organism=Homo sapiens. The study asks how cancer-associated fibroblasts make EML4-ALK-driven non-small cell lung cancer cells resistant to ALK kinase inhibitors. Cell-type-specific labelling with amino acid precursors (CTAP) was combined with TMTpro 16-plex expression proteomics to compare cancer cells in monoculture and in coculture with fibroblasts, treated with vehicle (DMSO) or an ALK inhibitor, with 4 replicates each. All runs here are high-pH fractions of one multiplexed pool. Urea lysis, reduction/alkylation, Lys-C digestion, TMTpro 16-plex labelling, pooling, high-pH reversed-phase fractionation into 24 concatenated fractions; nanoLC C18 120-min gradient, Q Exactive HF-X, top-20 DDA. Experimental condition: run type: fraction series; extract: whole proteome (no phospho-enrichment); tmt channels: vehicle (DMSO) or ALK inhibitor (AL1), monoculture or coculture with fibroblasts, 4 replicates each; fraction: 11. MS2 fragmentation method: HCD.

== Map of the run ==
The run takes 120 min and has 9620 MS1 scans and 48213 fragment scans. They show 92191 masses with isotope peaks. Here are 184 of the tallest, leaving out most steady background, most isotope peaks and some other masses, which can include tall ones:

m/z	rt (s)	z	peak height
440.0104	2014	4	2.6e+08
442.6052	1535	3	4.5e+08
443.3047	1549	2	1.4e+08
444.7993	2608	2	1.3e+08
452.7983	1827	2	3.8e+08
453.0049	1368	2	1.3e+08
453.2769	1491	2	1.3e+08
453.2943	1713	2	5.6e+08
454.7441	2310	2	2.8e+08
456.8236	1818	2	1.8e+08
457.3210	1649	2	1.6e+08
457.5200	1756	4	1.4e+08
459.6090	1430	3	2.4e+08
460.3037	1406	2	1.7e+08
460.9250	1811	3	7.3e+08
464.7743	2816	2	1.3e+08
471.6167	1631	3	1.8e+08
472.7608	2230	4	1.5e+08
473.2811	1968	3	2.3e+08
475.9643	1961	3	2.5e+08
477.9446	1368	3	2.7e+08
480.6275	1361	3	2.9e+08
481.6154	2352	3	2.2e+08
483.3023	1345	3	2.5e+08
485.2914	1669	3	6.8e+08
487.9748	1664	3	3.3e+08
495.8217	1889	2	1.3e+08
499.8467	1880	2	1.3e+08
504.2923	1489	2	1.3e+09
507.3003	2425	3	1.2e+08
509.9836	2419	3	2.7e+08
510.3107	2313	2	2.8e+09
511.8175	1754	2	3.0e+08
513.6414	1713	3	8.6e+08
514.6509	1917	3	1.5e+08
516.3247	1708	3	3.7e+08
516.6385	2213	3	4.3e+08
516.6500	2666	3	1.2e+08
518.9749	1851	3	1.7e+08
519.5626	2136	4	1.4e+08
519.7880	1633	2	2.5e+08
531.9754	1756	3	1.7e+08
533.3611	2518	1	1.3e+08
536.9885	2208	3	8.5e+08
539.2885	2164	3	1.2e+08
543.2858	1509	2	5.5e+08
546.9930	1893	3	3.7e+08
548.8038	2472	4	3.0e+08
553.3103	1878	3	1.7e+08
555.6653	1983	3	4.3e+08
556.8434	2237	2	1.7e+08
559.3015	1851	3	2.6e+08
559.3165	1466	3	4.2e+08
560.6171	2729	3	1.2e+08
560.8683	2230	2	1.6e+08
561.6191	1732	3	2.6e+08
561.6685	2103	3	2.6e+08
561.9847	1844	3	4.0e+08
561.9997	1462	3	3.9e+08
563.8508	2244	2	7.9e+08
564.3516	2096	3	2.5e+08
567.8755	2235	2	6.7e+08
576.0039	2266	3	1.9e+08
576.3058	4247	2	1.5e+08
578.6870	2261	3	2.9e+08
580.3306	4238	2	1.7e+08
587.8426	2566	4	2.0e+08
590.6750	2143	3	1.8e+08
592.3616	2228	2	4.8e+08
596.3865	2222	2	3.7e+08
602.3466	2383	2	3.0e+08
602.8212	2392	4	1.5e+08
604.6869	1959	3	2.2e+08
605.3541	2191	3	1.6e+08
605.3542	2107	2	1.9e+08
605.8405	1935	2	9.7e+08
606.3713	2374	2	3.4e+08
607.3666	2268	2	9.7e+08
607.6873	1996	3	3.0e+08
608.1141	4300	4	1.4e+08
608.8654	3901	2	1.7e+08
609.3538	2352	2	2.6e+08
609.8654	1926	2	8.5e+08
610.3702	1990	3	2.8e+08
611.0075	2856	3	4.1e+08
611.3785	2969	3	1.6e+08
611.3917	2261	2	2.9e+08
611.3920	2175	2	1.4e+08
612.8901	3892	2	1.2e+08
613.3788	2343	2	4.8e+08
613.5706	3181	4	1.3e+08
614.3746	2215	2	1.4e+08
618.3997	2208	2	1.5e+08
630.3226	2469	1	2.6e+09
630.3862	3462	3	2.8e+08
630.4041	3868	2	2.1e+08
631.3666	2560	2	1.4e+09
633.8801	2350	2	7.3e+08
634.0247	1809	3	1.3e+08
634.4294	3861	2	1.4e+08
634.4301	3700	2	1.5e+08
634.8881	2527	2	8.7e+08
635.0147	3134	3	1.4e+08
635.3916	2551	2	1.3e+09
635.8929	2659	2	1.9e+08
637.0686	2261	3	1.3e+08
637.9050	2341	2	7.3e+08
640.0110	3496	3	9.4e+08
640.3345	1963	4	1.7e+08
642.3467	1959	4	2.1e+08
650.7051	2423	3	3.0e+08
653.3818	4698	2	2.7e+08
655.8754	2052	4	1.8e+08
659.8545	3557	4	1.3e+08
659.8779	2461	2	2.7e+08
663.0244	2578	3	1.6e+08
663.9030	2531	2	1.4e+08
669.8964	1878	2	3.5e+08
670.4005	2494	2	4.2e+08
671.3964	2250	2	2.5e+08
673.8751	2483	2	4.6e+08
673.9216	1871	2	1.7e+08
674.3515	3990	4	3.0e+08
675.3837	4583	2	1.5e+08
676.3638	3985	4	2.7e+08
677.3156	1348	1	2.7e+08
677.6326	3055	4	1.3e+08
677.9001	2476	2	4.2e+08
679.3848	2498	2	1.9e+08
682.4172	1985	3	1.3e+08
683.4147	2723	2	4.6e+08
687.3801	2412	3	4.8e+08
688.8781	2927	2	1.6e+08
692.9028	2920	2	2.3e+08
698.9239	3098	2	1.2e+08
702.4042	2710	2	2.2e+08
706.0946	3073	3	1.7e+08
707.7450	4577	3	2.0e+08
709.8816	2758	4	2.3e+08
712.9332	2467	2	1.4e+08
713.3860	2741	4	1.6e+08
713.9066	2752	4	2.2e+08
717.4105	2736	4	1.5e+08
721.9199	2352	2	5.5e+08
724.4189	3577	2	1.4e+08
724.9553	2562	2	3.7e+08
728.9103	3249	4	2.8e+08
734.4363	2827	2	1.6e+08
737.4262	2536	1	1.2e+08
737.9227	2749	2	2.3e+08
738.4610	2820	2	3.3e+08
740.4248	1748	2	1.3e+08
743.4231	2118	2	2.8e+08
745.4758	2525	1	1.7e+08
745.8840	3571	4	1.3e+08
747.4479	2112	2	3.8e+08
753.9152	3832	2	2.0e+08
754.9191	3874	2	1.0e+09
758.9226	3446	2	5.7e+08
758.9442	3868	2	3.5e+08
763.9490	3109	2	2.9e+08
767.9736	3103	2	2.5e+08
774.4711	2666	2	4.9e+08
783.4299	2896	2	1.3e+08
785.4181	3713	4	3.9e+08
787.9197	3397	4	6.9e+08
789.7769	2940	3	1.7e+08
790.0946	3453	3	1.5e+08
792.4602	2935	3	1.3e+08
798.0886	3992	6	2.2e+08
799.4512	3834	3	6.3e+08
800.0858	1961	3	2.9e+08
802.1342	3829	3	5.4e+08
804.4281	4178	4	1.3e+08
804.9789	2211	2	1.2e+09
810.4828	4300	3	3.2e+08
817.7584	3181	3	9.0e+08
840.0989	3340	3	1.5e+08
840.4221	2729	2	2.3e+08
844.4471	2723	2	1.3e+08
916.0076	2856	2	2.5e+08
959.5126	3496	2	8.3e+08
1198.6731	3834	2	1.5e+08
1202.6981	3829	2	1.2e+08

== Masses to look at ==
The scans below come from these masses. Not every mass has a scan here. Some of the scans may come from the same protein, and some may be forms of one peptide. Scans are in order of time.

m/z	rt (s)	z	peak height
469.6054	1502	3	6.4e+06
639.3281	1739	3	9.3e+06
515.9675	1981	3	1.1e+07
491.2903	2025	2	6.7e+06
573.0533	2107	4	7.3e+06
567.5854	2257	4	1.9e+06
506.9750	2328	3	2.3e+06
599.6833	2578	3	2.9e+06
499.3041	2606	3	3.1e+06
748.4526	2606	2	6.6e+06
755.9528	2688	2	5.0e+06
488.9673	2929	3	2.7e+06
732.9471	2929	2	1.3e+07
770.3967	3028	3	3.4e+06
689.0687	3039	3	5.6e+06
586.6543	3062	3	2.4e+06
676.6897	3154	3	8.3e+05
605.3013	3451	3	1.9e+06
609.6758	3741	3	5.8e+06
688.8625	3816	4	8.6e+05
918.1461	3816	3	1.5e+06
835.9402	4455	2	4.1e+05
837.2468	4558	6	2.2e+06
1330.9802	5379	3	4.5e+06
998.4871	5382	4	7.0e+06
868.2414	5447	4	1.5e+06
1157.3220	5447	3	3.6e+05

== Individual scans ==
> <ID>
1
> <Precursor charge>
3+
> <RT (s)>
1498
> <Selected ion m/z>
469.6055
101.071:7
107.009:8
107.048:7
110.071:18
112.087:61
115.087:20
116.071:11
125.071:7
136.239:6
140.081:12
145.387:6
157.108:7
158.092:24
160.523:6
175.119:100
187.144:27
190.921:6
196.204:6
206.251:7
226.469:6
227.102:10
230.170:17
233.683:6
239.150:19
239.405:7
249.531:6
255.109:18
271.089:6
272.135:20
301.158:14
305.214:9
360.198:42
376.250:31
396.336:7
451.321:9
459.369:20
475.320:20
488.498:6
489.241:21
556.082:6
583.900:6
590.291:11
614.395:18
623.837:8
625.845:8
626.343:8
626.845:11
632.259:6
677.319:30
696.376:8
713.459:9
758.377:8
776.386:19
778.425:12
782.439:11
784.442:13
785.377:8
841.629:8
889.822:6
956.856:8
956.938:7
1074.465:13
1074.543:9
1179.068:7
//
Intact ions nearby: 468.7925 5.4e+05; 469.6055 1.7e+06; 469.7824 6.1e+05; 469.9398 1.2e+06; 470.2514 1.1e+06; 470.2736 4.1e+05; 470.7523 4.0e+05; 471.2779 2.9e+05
Explained peaks: 175.119 (y1) | 360.198 (y3) | 489.241 (y4) | 590.291 (y5) | 677.319 (y6) | 776.386 (y7) | 376.250 (b1) | 475.320 (b2) | 157.108 (y1-H2O) | 158.092 (y1-NH3) | 272.135 (y2-NH3) | 758.377 (y7-H2O) | 614.395 (b3-NH3) | 713.459 (b4-NH3) | 112.087 (imm. R-NH3) | 305.214 (tag ion)
Potential peptides:
1. [TMTpro]-AVRVSTEANR | 99%

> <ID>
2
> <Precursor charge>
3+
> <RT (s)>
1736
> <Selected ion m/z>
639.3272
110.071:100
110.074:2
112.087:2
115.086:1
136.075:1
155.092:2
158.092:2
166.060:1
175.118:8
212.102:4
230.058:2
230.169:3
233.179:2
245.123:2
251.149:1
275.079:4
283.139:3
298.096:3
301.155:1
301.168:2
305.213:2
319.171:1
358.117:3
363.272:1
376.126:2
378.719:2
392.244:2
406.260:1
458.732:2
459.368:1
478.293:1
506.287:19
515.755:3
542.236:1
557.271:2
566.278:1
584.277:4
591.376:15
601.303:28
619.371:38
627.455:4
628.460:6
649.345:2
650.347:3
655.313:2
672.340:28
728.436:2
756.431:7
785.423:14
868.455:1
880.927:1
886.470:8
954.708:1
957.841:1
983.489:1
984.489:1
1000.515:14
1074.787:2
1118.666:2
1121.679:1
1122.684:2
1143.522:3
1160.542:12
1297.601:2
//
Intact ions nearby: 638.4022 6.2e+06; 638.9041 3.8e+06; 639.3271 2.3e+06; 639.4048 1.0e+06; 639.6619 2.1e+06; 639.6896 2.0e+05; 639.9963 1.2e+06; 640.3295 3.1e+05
Explained peaks: 175.118 (y1) | 319.171 (y3) | 601.303 (y6) | 301.155 (y6(2+)) | 672.340 (y7) | 785.423 (y8) | 886.470 (y9) | 1000.515 (y10) | 1160.542 (y11) | 1297.601 (y12) | 392.244 (b1) | 506.287 (b2) | 619.371 (b3) | 756.431 (b4) | 378.719 (b4(2+)) | 458.732 (b5(2+)) | 515.755 (b6(2+)) | 566.278 (b7(2+)) | 158.092 (y1-NH3) | 245.123 (y2-NH3) | 584.277 (y6-NH3) | 655.313 (y7-NH3) | 868.455 (y9-H2O) | 983.489 (y10-NH3) | 1143.522 (y11-NH3) | 557.271 (b7-H2O(2+)) | 478.293 (a2) | 591.376 (a3) | 728.436 (a4) | 212.102 (PN internal) | 251.149 (IH internal) | 275.079 (C[Carbamidomethyl]N internal) | 283.139 (APN internal) | 298.096 (HC[Carbamidomethyl] internal) | 358.117 (C[Carbamidomethyl]NT-H2O internal) | 376.126 (C[Carbamidomethyl]NT internal) | 110.071 (imm. H) | 112.087 (imm. R-NH3) | 305.213 (tag ion) | 984.489 (y10-NH3 isotope)
Potential peptides:
1. [TMTpro]-SNIHC[Carbamidomethyl]NTIAPNAGSR | 99%

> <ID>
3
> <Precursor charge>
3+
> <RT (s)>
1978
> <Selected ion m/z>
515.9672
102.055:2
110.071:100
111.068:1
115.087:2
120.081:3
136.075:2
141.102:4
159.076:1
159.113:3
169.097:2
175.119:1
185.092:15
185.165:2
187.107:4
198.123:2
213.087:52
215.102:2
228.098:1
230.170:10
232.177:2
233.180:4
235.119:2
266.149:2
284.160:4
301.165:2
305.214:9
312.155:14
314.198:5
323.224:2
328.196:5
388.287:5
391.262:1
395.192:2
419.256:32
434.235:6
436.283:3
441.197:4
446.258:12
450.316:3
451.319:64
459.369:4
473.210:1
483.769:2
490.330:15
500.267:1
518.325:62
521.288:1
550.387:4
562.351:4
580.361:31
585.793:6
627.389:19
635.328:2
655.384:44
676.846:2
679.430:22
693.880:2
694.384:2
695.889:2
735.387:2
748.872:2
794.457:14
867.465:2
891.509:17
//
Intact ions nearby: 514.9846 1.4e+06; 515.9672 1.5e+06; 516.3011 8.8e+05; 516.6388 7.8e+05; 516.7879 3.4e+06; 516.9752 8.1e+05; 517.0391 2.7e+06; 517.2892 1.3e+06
Explained peaks: 451.319 (y1) | 580.361 (y2) | 679.430 (y3) | 794.457 (y4) | 891.509 (y5) | 446.258 (y5(2+)) | 419.256 (b1) | 518.325 (b2) | 655.384 (b3) | 328.196 (b3(2+)) | 867.465 (b5) | 434.235 (b5(2+)) | 483.769 (b6(2+)) | 562.351 (y2-H2O) | 391.262 (a1) | 490.330 (a2) | 627.389 (a3) | 185.092 (PD-CO internal) | 187.107 (DV-CO internal) | 213.087 (PD internal) | 215.102 (DV internal) | 235.119 (HP internal) | 312.155 (PDV internal) | 441.197 (PDVE internal) | 102.055 (imm. E) | 110.071 (imm. H) | 305.214 (tag ion)
Potential peptides:
1. [TMTpro]-NVHPDVEK[TMTpro] | 99%

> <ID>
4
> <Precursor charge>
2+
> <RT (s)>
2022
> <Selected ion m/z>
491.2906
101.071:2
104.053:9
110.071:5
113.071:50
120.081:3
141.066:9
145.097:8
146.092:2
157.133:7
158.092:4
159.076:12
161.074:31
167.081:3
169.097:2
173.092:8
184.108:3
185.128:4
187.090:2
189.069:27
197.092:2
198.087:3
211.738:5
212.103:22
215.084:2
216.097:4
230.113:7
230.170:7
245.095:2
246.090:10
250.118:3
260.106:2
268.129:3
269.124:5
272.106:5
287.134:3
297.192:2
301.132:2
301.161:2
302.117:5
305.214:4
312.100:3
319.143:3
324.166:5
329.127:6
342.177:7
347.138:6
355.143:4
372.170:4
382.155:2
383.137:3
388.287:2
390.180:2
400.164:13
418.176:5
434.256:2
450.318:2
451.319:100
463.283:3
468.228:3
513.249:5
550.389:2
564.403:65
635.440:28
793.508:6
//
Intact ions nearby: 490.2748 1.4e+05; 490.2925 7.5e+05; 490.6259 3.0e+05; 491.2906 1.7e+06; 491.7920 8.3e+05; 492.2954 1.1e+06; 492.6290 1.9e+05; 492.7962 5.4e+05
Explained peaks: 451.319 (y1) | 564.403 (y2) | 635.440 (y3) | 793.508 (y5) | 189.069 (b2) | 246.090 (b3) | 347.138 (b4) | 418.176 (b5) | 329.127 (b4-H2O) | 400.164 (b5-H2O) | 513.249 (b6-H2O) | 161.074 (a2) | 319.143 (a4) | 390.180 (a5) | 141.066 (GT-H2O internal) | 145.097 (TA-CO internal) | 157.133 (AL-CO internal) | 159.076 (GT internal) | 173.092 (TA internal) | 185.128 (AL internal) | 212.103 (GTA-H2O internal) | 230.113 (GTA internal) | 104.053 (imm. M) | 305.214 (tag ion)
Potential peptides:
1. GMGTALK[TMTpro] | 95%

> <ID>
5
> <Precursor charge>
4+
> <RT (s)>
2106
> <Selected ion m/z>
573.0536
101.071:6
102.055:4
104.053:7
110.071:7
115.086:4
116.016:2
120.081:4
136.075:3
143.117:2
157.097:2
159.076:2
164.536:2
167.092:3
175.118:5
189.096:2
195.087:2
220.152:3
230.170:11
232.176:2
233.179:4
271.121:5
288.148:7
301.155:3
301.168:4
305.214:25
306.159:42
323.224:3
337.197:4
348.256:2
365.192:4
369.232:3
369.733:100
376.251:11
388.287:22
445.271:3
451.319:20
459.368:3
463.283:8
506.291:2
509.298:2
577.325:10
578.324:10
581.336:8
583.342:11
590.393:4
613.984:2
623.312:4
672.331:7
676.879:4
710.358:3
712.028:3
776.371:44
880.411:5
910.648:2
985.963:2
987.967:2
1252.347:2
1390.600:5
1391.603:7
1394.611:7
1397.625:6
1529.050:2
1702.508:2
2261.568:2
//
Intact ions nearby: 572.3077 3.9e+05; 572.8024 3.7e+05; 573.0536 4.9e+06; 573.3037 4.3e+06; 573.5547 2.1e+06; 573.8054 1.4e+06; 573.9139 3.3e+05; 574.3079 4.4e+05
Explained peaks: 451.319 (y1) | 369.733 (y3(2+)) | 376.251 (b1) | 463.283 (b2) | 623.312 (b3) | 880.411 (b5) | 776.371 (b11(2+)) | 590.393 (y2-NH3) | 445.271 (b2-H2O) | 348.256 (a1) | 159.076 (SA internal) | 288.148 (MR internal) | 101.071 (imm. Q) | 102.055 (imm. E) | 104.053 (imm. M) | 305.214 (tag ion)
Potential peptides:
1. [TMTpro]-ASC[Carbamidomethyl]QESARIEDMRK[TMTpro] | 90%

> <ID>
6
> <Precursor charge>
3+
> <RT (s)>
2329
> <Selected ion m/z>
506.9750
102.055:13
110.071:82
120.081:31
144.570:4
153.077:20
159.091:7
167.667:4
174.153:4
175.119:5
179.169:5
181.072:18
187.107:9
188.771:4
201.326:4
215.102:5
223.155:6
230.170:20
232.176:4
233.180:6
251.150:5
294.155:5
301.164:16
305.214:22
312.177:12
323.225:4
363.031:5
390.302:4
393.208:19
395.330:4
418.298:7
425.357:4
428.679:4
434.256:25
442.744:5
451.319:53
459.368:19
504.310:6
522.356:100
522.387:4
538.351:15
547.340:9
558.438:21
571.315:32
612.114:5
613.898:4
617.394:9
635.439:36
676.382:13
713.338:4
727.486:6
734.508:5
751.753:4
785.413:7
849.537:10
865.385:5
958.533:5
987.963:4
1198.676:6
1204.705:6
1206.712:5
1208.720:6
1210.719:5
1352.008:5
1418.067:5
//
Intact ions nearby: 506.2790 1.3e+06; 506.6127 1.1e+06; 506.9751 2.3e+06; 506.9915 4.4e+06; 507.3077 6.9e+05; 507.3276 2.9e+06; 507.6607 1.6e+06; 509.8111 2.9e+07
Explained peaks: 451.319 (y1) | 522.356 (y2) | 635.439 (y3) | 734.508 (y4) | 849.537 (y5) | 434.256 (b1) | 571.315 (b2) | 785.413 (b4) | 393.208 (b4(2+)) | 442.744 (b5(2+)) | 187.107 (VD-CO internal) | 215.102 (VD internal) | 102.055 (imm. E) | 110.071 (imm. H) | 305.214 (tag ion)
Potential peptides:
1. [TMTpro]-EHVDVIAK[TMTpro] | 99%

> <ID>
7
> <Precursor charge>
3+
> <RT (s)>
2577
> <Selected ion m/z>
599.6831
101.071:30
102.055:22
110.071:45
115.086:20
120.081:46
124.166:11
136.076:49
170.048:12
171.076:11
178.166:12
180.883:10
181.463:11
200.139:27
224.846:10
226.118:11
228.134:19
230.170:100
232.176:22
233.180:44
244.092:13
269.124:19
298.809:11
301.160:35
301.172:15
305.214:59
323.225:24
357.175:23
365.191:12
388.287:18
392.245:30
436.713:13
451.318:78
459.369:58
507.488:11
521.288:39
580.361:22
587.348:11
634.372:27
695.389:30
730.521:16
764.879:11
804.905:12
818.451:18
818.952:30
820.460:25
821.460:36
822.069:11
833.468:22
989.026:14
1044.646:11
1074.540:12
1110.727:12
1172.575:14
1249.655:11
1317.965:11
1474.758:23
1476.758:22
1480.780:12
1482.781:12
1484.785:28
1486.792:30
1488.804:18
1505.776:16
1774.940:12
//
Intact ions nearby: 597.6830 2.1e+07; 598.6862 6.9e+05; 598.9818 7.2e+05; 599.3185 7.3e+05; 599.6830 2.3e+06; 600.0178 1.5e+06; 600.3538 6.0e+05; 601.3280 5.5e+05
Explained peaks: 451.318 (y1) | 580.361 (y2) | 695.389 (y3) | 392.245 (b1) | 521.288 (b2) | 634.372 (b3) | 833.468 (b5) | 101.071 (imm. Q) | 102.055 (imm. E) | 305.214 (tag ion)
Potential peptides:
1. [TMTpro]-SELQAIRDEK[TMTpro] | 99%

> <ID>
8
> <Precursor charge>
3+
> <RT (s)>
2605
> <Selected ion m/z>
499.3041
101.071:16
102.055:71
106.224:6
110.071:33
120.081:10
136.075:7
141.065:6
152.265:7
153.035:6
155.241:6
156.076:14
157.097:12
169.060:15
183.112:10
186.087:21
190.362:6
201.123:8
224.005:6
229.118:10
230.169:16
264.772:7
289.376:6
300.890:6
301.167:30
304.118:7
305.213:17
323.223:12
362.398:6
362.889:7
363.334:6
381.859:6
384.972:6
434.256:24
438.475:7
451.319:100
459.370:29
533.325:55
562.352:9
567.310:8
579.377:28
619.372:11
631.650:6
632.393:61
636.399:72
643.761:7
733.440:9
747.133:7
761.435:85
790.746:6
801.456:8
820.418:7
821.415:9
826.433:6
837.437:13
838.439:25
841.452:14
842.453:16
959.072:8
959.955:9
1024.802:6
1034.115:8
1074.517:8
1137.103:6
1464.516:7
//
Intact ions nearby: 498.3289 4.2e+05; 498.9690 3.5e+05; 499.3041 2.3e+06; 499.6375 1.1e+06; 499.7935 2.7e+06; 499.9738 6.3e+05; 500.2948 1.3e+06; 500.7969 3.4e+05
Explained peaks: 451.319 (y1) | 579.377 (y2) | 636.399 (y3) | 434.256 (b1) | 533.325 (b2) | 632.393 (b3) | 761.435 (b4) | 562.352 (y2-NH3) | 619.372 (y3-NH3) | 733.440 (a4) | 157.097 (VG internal) | 186.087 (GQ internal) | 201.123 (VE-CO internal) | 229.118 (VE internal) | 101.071 (imm. Q) | 102.055 (imm. E) | 305.213 (tag ion)
Potential peptides:
1. [TMTpro]-EVVEVGQK[TMTpro] | 99%

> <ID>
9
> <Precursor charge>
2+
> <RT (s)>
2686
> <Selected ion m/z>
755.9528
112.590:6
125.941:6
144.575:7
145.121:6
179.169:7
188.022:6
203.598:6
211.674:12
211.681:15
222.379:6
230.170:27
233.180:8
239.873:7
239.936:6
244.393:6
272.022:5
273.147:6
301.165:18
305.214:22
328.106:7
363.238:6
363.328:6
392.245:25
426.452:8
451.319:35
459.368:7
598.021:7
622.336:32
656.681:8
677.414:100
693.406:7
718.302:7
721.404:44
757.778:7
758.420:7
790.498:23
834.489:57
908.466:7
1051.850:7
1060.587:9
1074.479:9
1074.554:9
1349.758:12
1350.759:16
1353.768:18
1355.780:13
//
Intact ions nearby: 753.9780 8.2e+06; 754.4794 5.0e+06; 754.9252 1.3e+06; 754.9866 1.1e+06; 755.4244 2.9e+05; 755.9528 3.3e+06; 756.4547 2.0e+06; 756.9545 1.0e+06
Explained peaks: 451.319 (y1) | 677.414 (y3) | 790.498 (y4) | 392.245 (b1) | 622.336 (b3) | 721.404 (b4) | 834.489 (b5) | 1060.587 (b7) | 693.406 (a4) | 305.214 (tag ion)
Potential peptides:
1. [TMTpro]-STEVLPEK[TMTpro] | 98%

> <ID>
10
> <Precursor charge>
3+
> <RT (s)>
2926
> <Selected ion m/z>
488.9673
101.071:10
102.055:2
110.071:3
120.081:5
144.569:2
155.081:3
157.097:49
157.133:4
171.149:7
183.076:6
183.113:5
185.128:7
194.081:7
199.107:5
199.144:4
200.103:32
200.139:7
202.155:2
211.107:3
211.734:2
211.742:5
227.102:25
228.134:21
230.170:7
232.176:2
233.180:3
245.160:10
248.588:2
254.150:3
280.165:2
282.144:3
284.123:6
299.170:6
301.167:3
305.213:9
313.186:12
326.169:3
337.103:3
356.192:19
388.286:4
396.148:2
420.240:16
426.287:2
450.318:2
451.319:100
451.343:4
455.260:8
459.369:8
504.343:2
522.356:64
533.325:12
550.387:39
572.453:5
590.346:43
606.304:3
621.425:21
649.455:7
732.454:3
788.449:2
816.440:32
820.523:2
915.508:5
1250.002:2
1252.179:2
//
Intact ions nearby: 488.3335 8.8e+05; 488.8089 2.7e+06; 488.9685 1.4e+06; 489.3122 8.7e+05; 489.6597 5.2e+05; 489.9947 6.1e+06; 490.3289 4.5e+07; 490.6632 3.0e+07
Explained peaks: 451.319 (y1) | 550.387 (y2) | 649.455 (y3) | 420.240 (b1) | 533.325 (b2) | 590.346 (b3) | 816.440 (b5) | 915.508 (b6) | 788.449 (a5) | 284.123 (GPE internal) | 326.169 (PEV internal) | 102.055 (imm. E) | 305.213 (tag ion)
Potential peptides:
1. [TMTpro]-DIGPEVVK[TMTpro] | 99%

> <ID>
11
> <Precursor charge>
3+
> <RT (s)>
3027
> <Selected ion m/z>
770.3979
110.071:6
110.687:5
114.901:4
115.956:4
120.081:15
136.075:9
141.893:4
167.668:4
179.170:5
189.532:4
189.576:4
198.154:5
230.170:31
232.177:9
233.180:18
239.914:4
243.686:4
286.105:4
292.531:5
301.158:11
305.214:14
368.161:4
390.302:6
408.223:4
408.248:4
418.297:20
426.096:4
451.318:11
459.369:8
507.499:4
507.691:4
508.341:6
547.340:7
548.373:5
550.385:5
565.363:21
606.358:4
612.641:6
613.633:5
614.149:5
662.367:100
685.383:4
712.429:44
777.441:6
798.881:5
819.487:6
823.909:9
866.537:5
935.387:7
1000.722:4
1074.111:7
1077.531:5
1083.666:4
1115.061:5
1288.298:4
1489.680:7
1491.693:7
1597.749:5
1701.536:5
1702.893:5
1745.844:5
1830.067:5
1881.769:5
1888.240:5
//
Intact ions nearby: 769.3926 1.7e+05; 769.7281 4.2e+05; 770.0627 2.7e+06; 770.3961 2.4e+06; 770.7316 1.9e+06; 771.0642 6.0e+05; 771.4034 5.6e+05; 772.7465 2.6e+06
Explained peaks: 451.318 (y1) | 508.341 (y2) | 565.363 (y3) | 712.429 (y4) | 823.909 (y12(2+)) | 418.297 (b1) | 547.340 (b2) | 662.367 (b3) | 798.881 (b11(2+)) | 390.302 (a1) | 120.081 (imm. F) | 305.214 (tag ion)
Potential peptides:
1. [TMTpro]-IEDLRSEC[Carbamidomethyl]SSDFGGK[TMTpro] at M+1 | 99%

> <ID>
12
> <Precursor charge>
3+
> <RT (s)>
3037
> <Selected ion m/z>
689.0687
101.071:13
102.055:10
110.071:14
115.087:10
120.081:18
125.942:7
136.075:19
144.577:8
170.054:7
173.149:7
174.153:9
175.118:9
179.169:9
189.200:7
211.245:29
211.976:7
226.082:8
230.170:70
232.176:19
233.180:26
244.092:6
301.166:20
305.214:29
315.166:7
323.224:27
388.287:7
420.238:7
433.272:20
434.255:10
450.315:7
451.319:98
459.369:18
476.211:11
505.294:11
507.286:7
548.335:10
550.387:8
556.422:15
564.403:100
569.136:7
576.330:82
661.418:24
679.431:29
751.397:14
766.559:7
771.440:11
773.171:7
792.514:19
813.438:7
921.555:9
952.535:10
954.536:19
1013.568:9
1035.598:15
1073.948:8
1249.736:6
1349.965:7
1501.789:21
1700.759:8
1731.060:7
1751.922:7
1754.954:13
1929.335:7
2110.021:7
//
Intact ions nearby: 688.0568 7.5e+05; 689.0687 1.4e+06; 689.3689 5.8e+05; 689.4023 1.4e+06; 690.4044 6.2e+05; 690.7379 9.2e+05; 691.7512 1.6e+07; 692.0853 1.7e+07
Explained peaks: 451.319 (y1) | 564.403 (y2) | 679.431 (y3) | 792.514 (y4) | 921.555 (y5) | 1035.598 (y6) | 433.272 (b1) | 1501.789 (b10) | 751.397 (b10(2+)) | 661.418 (y3-H2O) | 771.440 (b4-NH3) | 1013.568 (b6-NH3) | 507.286 (b6-NH3(2+)) | 101.071 (imm. Q) | 102.055 (imm. E) | 305.214 (tag ion)
Potential peptides:
1. [TMTpro]-QARQLENELDLK[TMTpro] | 99%

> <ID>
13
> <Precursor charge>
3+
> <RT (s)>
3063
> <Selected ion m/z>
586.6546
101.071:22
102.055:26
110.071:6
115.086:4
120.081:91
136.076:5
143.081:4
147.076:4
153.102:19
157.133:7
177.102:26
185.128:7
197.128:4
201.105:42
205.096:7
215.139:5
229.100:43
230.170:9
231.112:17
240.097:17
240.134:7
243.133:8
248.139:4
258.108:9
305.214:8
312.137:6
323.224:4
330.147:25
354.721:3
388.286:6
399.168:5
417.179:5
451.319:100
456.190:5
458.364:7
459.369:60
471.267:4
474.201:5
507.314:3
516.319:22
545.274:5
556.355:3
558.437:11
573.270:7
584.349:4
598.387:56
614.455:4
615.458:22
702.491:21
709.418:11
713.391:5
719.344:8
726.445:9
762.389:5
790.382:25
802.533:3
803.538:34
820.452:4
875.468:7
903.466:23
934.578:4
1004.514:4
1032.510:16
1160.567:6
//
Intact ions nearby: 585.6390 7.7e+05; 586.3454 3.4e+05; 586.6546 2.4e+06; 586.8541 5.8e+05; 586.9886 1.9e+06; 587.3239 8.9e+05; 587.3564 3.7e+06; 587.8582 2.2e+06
Explained peaks: 451.319 (y1) | 598.387 (y2) | 726.445 (y3) | 205.096 (b2) | 719.344 (b7) | 790.382 (b8) | 903.466 (b9) | 1032.510 (b10) | 1160.567 (b11) | 709.418 (y3-NH3) | 177.102 (a2) | 762.389 (a8) | 875.468 (a9) | 1004.514 (a10) | 101.071 (imm. Q) | 102.055 (imm. E) | 120.081 (imm. F) | 305.214 (tag ion)
Potential peptides:
1. GFDTRAAALEQFK[TMTpro] | 99%

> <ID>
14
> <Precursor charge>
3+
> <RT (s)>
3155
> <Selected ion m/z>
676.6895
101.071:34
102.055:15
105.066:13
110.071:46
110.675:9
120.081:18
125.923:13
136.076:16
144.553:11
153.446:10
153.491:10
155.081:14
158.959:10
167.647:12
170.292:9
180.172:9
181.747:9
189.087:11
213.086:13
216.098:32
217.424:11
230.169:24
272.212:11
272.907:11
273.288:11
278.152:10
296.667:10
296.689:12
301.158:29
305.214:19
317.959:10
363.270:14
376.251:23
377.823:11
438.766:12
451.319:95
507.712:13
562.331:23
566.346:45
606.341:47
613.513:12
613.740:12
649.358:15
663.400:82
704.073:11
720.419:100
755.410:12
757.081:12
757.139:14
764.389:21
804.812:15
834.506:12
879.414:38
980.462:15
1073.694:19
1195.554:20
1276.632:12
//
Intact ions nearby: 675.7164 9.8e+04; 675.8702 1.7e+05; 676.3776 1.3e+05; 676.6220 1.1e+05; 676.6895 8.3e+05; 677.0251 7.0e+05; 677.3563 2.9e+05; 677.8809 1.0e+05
Explained peaks: 451.319 (y1) | 566.346 (y2) | 663.400 (y3) | 720.419 (y4) | 376.251 (b1) | 562.331 (b2) | 649.358 (b3) | 764.389 (b4) | 879.414 (b5) | 980.462 (b6) | 1195.554 (b8) | 155.081 (GP internal) | 189.087 (TS internal) | 213.086 (PD internal) | 216.098 (SQ internal) | 101.071 (imm. Q) | 305.214 (tag ion)
Potential peptides:
1. [TMTpro]-AWSDDTSQLGPDK[TMTpro] | 99%

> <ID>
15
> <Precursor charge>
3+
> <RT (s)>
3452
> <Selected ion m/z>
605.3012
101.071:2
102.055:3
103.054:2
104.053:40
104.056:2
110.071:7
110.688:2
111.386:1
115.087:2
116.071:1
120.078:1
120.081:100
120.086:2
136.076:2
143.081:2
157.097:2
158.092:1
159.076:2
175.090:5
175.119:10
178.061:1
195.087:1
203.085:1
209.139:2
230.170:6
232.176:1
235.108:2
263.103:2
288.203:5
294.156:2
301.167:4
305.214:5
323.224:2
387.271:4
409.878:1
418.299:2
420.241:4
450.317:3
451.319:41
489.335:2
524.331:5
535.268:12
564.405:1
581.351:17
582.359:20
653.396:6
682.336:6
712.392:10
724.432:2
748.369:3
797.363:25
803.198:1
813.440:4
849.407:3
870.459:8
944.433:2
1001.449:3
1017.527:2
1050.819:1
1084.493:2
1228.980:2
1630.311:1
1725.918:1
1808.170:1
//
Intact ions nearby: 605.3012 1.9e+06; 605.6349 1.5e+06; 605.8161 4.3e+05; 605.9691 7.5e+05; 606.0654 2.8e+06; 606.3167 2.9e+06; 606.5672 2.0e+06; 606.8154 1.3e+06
Explained peaks: 175.119 (y1) | 288.203 (y2) | 387.271 (y3) | 524.331 (y4) | 581.351 (y5) | 712.392 (y6) | 813.440 (y7) | 870.459 (y8) | 1017.527 (y9) | 420.241 (b1) | 535.268 (b2) | 682.336 (b3) | 797.363 (b4) | 944.433 (b5) | 1001.449 (b6) | 158.092 (y1-NH3) | 1084.493 (b7-H2O) | 159.076 (GT internal) | 195.087 (GH internal) | 235.108 (DF-CO internal) | 263.103 (DF internal) | 294.156 (GHV internal) | 104.053 (imm. M) | 110.071 (imm. H) | 120.081 (imm. F) | 305.214 (tag ion)
Potential peptides:
1. [TMTpro]-DDFDFGTMGHVIR | 99%

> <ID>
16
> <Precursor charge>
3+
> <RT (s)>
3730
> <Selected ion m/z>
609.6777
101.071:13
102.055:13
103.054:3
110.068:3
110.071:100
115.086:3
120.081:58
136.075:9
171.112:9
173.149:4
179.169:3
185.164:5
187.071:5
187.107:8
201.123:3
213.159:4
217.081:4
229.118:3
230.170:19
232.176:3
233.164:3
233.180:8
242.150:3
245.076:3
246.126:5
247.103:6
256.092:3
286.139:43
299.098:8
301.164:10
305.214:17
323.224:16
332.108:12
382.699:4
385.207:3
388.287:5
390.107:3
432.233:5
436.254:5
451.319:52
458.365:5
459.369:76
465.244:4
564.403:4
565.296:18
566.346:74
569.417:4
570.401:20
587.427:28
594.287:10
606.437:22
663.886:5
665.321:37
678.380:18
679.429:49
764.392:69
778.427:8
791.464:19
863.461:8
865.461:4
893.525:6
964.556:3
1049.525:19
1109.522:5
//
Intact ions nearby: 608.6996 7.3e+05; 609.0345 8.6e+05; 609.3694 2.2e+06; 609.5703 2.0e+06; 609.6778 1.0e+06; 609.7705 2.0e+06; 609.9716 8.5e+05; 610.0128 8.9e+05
Explained peaks: 451.319 (y1) | 566.346 (y2) | 679.429 (y3) | 893.525 (y5) | 964.556 (y6) | 465.244 (b1) | 594.287 (b2) | 665.321 (b3) | 764.392 (b4) | 863.461 (b5) | 1049.525 (b7) | 286.139 (VAD internal) | 385.207 (VVAD internal) | 102.055 (imm. E) | 305.214 (tag ion)
Potential peptides:
1. [TMTpro]-C[Carbamidomethyl]EAVVADVLDK[TMTpro] | 99%

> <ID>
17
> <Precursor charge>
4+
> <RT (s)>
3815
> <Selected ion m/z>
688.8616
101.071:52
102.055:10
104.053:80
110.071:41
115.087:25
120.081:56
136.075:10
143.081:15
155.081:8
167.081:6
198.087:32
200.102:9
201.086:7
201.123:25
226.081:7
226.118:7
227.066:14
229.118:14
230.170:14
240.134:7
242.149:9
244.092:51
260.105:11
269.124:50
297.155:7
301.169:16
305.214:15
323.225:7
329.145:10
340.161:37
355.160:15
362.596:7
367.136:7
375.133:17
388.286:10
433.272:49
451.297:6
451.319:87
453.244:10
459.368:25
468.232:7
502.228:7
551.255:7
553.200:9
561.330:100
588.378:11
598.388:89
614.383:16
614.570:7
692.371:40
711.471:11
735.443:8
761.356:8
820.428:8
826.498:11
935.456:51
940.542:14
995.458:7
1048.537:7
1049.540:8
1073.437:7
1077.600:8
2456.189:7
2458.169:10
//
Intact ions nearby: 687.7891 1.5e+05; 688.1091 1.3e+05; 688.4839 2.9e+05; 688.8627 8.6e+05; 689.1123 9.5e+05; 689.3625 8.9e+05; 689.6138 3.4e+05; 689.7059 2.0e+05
Explained peaks: 451.319 (y1) | 598.388 (y2) | 711.471 (y3) | 826.498 (y4) | 940.542 (y5) | 1077.600 (y6) | 433.272 (b1) | 561.330 (b2) | 692.371 (b3) | 820.428 (b4) | 935.456 (b5) | 1048.537 (b6) | 200.102 (QA internal) | 201.086 (AE internal) | 201.123 (DI-CO internal) | 229.118 (DI internal) | 242.149 (IQ internal) | 244.092 (QD internal) | 260.105 (QM internal) | 329.145 (QAE internal) | 367.136 (HND internal) | 375.133 (MQD internal) | 101.071 (imm. Q) | 102.055 (imm. E) | 104.053 (imm. M) | 110.071 (imm. H) | 120.081 (imm. F) | 305.214 (tag ion) | 1049.540 (b6 isotope)
Potential peptides:
1. [TMTpro]-QQMQDIQAEIDAHNDIFK[TMTpro] | 99%

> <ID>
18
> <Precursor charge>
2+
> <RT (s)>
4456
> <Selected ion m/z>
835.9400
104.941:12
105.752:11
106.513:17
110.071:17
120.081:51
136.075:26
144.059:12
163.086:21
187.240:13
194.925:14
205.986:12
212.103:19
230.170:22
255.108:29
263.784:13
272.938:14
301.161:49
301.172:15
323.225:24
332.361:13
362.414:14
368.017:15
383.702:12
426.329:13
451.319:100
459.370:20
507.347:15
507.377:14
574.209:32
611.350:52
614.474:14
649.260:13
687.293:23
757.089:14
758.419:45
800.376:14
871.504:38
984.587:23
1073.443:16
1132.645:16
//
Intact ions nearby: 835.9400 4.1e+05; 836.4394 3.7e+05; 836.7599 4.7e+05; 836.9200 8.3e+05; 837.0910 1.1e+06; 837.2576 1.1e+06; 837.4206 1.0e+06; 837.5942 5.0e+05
Explained peaks: no ion series assigned
Potential peptides: none found

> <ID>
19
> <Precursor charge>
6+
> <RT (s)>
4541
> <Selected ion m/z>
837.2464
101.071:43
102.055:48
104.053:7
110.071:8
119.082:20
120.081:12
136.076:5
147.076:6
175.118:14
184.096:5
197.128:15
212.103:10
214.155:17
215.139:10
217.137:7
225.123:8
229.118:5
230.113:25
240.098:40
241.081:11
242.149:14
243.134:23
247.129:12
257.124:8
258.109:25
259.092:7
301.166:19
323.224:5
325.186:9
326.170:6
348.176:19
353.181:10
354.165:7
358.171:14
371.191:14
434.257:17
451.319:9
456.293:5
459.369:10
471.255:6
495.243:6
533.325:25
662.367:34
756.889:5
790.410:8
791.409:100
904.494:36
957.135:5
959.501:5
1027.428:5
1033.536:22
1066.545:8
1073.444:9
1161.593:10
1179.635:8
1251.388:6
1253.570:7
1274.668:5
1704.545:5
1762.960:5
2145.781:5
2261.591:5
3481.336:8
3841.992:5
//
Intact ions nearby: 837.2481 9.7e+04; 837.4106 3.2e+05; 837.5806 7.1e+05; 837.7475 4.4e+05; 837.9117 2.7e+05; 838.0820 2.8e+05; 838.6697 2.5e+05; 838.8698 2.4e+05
Explained peaks: 175.118 (y1) | 456.293 (y4) | 434.257 (b1) | 533.325 (b2) | 662.367 (b3) | 791.409 (b4) | 904.494 (b5) | 1033.536 (b6) | 1161.593 (b7) | 1274.668 (b8) | 353.181 (LEQ-H2O internal) | 358.171 (TQQ internal) | 371.191 (LEQ internal) | 471.255 (QLTQ internal) | 101.071 (imm. Q) | 102.055 (imm. E) | 104.053 (imm. M) | 110.071 (imm. H)
Potential peptides:
1. [TMTpro]-EVEELEQLTQQLMQDMEHPQRQNVAVNELC[Carbamidomethyl]GRC[Carbamidomethyl]HQPLAR | 90%

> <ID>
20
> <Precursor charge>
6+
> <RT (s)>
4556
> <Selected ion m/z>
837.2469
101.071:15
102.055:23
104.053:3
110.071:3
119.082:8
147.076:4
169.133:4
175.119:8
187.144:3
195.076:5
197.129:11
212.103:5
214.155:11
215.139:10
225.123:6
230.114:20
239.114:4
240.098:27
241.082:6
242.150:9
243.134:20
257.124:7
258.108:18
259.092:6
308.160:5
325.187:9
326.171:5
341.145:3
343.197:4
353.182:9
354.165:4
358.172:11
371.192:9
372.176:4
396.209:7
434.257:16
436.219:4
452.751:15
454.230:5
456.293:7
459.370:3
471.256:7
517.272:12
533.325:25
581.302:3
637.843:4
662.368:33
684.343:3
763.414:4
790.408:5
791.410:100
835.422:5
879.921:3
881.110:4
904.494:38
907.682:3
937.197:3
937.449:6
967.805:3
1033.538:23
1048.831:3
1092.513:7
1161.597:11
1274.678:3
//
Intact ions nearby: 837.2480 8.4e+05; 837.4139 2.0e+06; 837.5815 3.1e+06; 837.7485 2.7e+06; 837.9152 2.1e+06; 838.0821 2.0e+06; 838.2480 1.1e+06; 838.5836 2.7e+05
The same precursor as scan 19 and at about the same time. The peaks in common include that scan's b3, b4, b5, b6, b7, b8, y1 and y4.
Explained peaks: 175.119 (y1) | 456.293 (y4) | 684.343 (y11(2+)) | 434.257 (b1) | 533.325 (b2) | 662.368 (b3) | 791.410 (b4) | 904.494 (b5) | 1033.538 (b6) | 1161.597 (b7) | 1274.678 (b8) | 763.414 (a4) | 187.144 (LT-CO internal) | 197.129 (LT-H2O internal) | 212.103 (TQ-H2O internal) | 214.155 (QL-CO internal) | 215.139 (LT internal) | 225.123 (EL-H2O internal) | 230.114 (TQ internal) | 240.098 (EQ-H2O internal) | 241.082 (EE-H2O internal) | 242.150 (QL internal) | 243.134 (EL internal) | 257.124 (QQ internal) | 258.108 (EQ internal) | 259.092 (EE internal) | 325.187 (QLT-H2O internal) | 343.197 (QLT internal) | 353.182 (LEQ-H2O internal) | 354.165 (EEL-H2O internal) | 358.172 (TQQ internal) | 371.192 (LEQ internal) | 372.176 (EEL internal) | 471.256 (QLTQ internal) | 101.071 (imm. Q) | 102.055 (imm. E) | 104.053 (imm. M) | 110.071 (imm. H)
Potential peptides:
1. [TMTpro]-EVEELEQLTQQLMQDMEHPQRQNVAVNELC[Carbamidomethyl]GRC[Carbamidomethyl]HQPLAR | 90%

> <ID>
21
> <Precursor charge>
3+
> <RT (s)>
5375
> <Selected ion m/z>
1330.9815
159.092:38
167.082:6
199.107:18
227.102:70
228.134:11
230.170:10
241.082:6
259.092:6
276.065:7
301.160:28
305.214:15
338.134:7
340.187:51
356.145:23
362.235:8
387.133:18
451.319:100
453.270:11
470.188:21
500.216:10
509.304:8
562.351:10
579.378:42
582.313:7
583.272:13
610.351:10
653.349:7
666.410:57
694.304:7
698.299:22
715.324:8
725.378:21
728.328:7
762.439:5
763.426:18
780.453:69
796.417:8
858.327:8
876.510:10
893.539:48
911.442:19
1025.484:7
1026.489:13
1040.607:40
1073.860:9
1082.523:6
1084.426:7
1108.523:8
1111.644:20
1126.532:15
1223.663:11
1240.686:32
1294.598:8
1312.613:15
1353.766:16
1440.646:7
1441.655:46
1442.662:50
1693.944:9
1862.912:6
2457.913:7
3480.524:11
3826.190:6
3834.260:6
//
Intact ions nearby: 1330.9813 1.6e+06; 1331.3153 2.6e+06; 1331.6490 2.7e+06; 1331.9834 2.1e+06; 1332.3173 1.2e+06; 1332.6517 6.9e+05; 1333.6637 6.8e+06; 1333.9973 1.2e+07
Explained peaks: 451.319 (y1) | 579.378 (y2) | 666.410 (y3) | 780.453 (y4) | 893.539 (y5) | 1040.607 (y6) | 1111.644 (y7) | 1240.686 (y8) | 1353.766 (y9) | 362.235 (b1) | 509.304 (b2) | 610.351 (b3) | 725.378 (b4) | 796.417 (b5) | 911.442 (b6) | 1025.484 (b7) | 1126.532 (b8) | 1312.613 (b9) | 1441.655 (b10) | 562.351 (y2-NH3) | 762.439 (y4-H2O) | 763.426 (y4-NH3) | 876.510 (y5-NH3) | 1223.663 (y8-NH3) | 1108.523 (b8-H2O) | 1294.598 (b9-H2O) | 199.107 (EP-CO internal) | 227.102 (EP internal) | 228.134 (NL internal) | 241.082 (EE-H2O internal) | 259.092 (EE internal) | 276.065 (DC[Carbamidomethyl] internal) | 338.134 (EPE-H2O internal) | 340.187 (PEL internal) | 356.145 (EPE internal) | 387.133 (C[Carbamidomethyl]PE internal) | 453.270 (PELI internal) | 470.188 (PEEN internal) | 500.216 (C[Carbamidomethyl]PEL internal) | 582.313 (PELIE internal) | 583.272 (PEENL internal) | 653.349 (PELIEA internal) | 698.299 (PEENLD internal) | 159.092 (imm. W) | 305.214 (tag ion) | 1442.662 (b10 isotope)
Potential peptides:
1. [TMTpro]-GFTDADNTWEPEENLDC[Carbamidomethyl]PELIEAFLNSQK[TMTpro] | 99%

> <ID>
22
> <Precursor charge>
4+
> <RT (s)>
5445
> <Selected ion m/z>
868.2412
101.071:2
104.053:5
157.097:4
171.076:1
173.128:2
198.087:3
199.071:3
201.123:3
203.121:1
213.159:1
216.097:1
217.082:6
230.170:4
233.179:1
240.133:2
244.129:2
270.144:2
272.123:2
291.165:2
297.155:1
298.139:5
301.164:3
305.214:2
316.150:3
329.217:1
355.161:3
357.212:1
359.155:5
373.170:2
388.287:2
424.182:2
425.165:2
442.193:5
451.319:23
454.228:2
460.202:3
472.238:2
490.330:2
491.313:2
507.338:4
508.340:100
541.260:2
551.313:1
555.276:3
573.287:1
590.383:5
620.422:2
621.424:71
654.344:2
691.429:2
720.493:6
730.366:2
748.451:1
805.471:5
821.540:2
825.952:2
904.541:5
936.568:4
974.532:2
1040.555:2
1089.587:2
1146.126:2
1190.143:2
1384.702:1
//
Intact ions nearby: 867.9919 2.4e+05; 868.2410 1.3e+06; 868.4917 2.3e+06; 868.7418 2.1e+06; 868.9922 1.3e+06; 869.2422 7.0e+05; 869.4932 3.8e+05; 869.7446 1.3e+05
Explained peaks: 451.319 (y1) | 508.340 (y2) | 621.424 (y3) | 720.493 (y4) | 821.540 (y5) | 936.568 (y6) | 491.313 (b2) | 590.383 (b3) | 691.429 (b4) | 748.451 (b5) | 805.471 (b6) | 904.541 (b7) | 974.532 (b17(2+)) | 1089.587 (b19(2+)) | 1146.126 (b20(2+)) | 490.330 (y2-H2O) | 157.097 (GV internal) | 173.128 (VT-CO internal) | 198.087 (QS-H2O internal) | 199.071 (DT-H2O internal) | 201.123 (VT internal) | 213.159 (VL internal) | 216.097 (QS internal) | 217.082 (DT internal) | 244.129 (SGV internal) | 272.123 (GVD internal) | 298.139 (VDT-H2O internal) | 301.164 (GSR internal) | 316.150 (VDT internal) | 357.212 (VVTG internal) | 359.155 (SGVD internal) | 373.170 (GVDT internal) | 101.071 (imm. Q) | 104.053 (imm. M) | 305.214 (tag ion)
Potential peptides:
1. [TMTpro]-SVVTGGVQSVMGSRLGQMVLSGVDTVLGK[TMTpro] | 99%

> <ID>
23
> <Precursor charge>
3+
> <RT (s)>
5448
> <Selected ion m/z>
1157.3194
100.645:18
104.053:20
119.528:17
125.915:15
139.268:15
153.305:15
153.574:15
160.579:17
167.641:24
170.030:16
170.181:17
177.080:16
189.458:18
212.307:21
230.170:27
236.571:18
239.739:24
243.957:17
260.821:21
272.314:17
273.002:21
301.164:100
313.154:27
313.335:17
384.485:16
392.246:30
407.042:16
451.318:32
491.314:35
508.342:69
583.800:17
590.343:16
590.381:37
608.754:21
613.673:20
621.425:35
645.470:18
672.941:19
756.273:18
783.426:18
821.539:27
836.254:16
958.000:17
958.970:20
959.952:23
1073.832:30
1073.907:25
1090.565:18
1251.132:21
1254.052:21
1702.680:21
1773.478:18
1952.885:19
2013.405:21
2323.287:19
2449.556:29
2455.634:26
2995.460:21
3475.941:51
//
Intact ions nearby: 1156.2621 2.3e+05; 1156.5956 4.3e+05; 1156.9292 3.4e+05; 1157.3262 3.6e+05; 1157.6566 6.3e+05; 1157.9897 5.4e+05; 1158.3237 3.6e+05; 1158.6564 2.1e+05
Same neutral mass as scan 22, in a different charge state and at about the same time. Shared peaks include that scan's b2, b3, y1, y2, y3 and y5.
Explained peaks: 451.318 (y1) | 508.342 (y2) | 621.425 (y3) | 821.539 (y5) | 590.343 (y9(2+)) | 392.246 (b1) | 491.314 (b2) | 590.381 (b3) | 104.053 (imm. M)
Potential peptides:
1. [TMTpro]-SVVTGGVQSVMGSRLGQMVLSGVDTVLGK[TMTpro] | 90%

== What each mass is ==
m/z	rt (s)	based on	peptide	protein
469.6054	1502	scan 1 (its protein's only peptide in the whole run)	[TMTpro]-AVRVSTEANR	RP2 (rests on one peptide)
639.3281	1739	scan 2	[TMTpro]-SNIHC[Carbamidomethyl]NTIAPNAGSR	HSD17B4
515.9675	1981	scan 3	[TMTpro]-NVHPDVEK[TMTpro]	UTRN
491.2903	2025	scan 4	GMGTALK[TMTpro]	PHB2
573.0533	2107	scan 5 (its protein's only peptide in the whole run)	[TMTpro]-ASC[Carbamidomethyl]QESARIEDMRK[TMTpro]	IKBKG (rests on one peptide)
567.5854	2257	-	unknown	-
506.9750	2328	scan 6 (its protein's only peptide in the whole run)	[TMTpro]-EHVDVIAK[TMTpro]	PDCD11 (rests on one peptide)
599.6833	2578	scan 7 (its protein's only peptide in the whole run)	[TMTpro]-SELQAIRDEK[TMTpro]	GCC1 (rests on one peptide)
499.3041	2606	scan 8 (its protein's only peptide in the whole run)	[TMTpro]-EVVEVGQK[TMTpro]	SLK (rests on one peptide)
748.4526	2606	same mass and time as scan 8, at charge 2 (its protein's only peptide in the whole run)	[TMTpro]-EVVEVGQK[TMTpro]	SLK (rests on one peptide)
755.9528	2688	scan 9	[TMTpro]-STEVLPEK[TMTpro]	UTRN
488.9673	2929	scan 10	[TMTpro]-DIGPEVVK[TMTpro]	HSD17B4
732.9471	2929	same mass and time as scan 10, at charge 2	[TMTpro]-DIGPEVVK[TMTpro]	HSD17B4
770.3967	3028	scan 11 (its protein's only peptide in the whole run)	[TMTpro]-IEDLRSEC[Carbamidomethyl]SSDFGGK[TMTpro] at M+1	GAPVD1 (rests on one peptide)
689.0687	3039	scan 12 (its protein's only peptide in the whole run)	[TMTpro]-QARQLENELDLK[TMTpro]	GOSR1 (rests on one peptide)
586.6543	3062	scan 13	GFDTRAAALEQFK[TMTpro]	NNT
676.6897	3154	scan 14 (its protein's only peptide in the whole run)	[TMTpro]-AWSDDTSQLGPDK[TMTpro]	GTF2H4 (rests on one peptide)
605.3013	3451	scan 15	[TMTpro]-DDFDFGTMGHVIR	NNT
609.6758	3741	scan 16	[TMTpro]-C[Carbamidomethyl]EAVVADVLDK[TMTpro]	HSD17B4
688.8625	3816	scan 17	[TMTpro]-QQMQDIQAEIDAHNDIFK[TMTpro]	UTRN
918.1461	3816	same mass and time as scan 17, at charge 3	[TMTpro]-QQMQDIQAEIDAHNDIFK[TMTpro]	UTRN
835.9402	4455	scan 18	unknown	-
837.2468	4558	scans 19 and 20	[TMTpro]-EVEELEQLTQQLMQDMEHPQRQNVAVNELC[Carbamidomethyl]GRC[Carbamidomethyl]HQPLAR	ZYX
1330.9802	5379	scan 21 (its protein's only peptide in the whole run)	[TMTpro]-GFTDADNTWEPEENLDC[Carbamidomethyl]PELIEAFLNSQK[TMTpro]	CBX3 (rests on one peptide)
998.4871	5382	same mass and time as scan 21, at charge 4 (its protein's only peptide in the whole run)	[TMTpro]-GFTDADNTWEPEENLDC[Carbamidomethyl]PELIEAFLNSQK[TMTpro]	CBX3 (rests on one peptide)
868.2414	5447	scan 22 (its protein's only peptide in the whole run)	[TMTpro]-SVVTGGVQSVMGSRLGQMVLSGVDTVLGK[TMTpro]	PLIN3 (rests on one peptide)
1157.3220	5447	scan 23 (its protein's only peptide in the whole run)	[TMTpro]-SVVTGGVQSVMGSRLGQMVLSGVDTVLGK[TMTpro]	PLIN3 (rests on one peptide)

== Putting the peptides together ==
- Scans 2, 10 and 16: 3 peptides of Peroxisomal multifunctional enzyme type 2 (HSD17B4, P51659). These scans cover residues 185-199, 425-435 and 637-644 of its 736 residues.
- Scans 3, 9 and 17: 3 peptides of Utrophin (UTRN, P46939). These scans cover residues 977-984, 1258-1265 and 2490-2507 of its 3433 residues.
- Scans 13 and 15: 2 peptides of NAD(P) transhydrogenase, mitochondrial (NNT, Q13423). These scans cover residues 255-267 and 412-424 of its 1086 residues.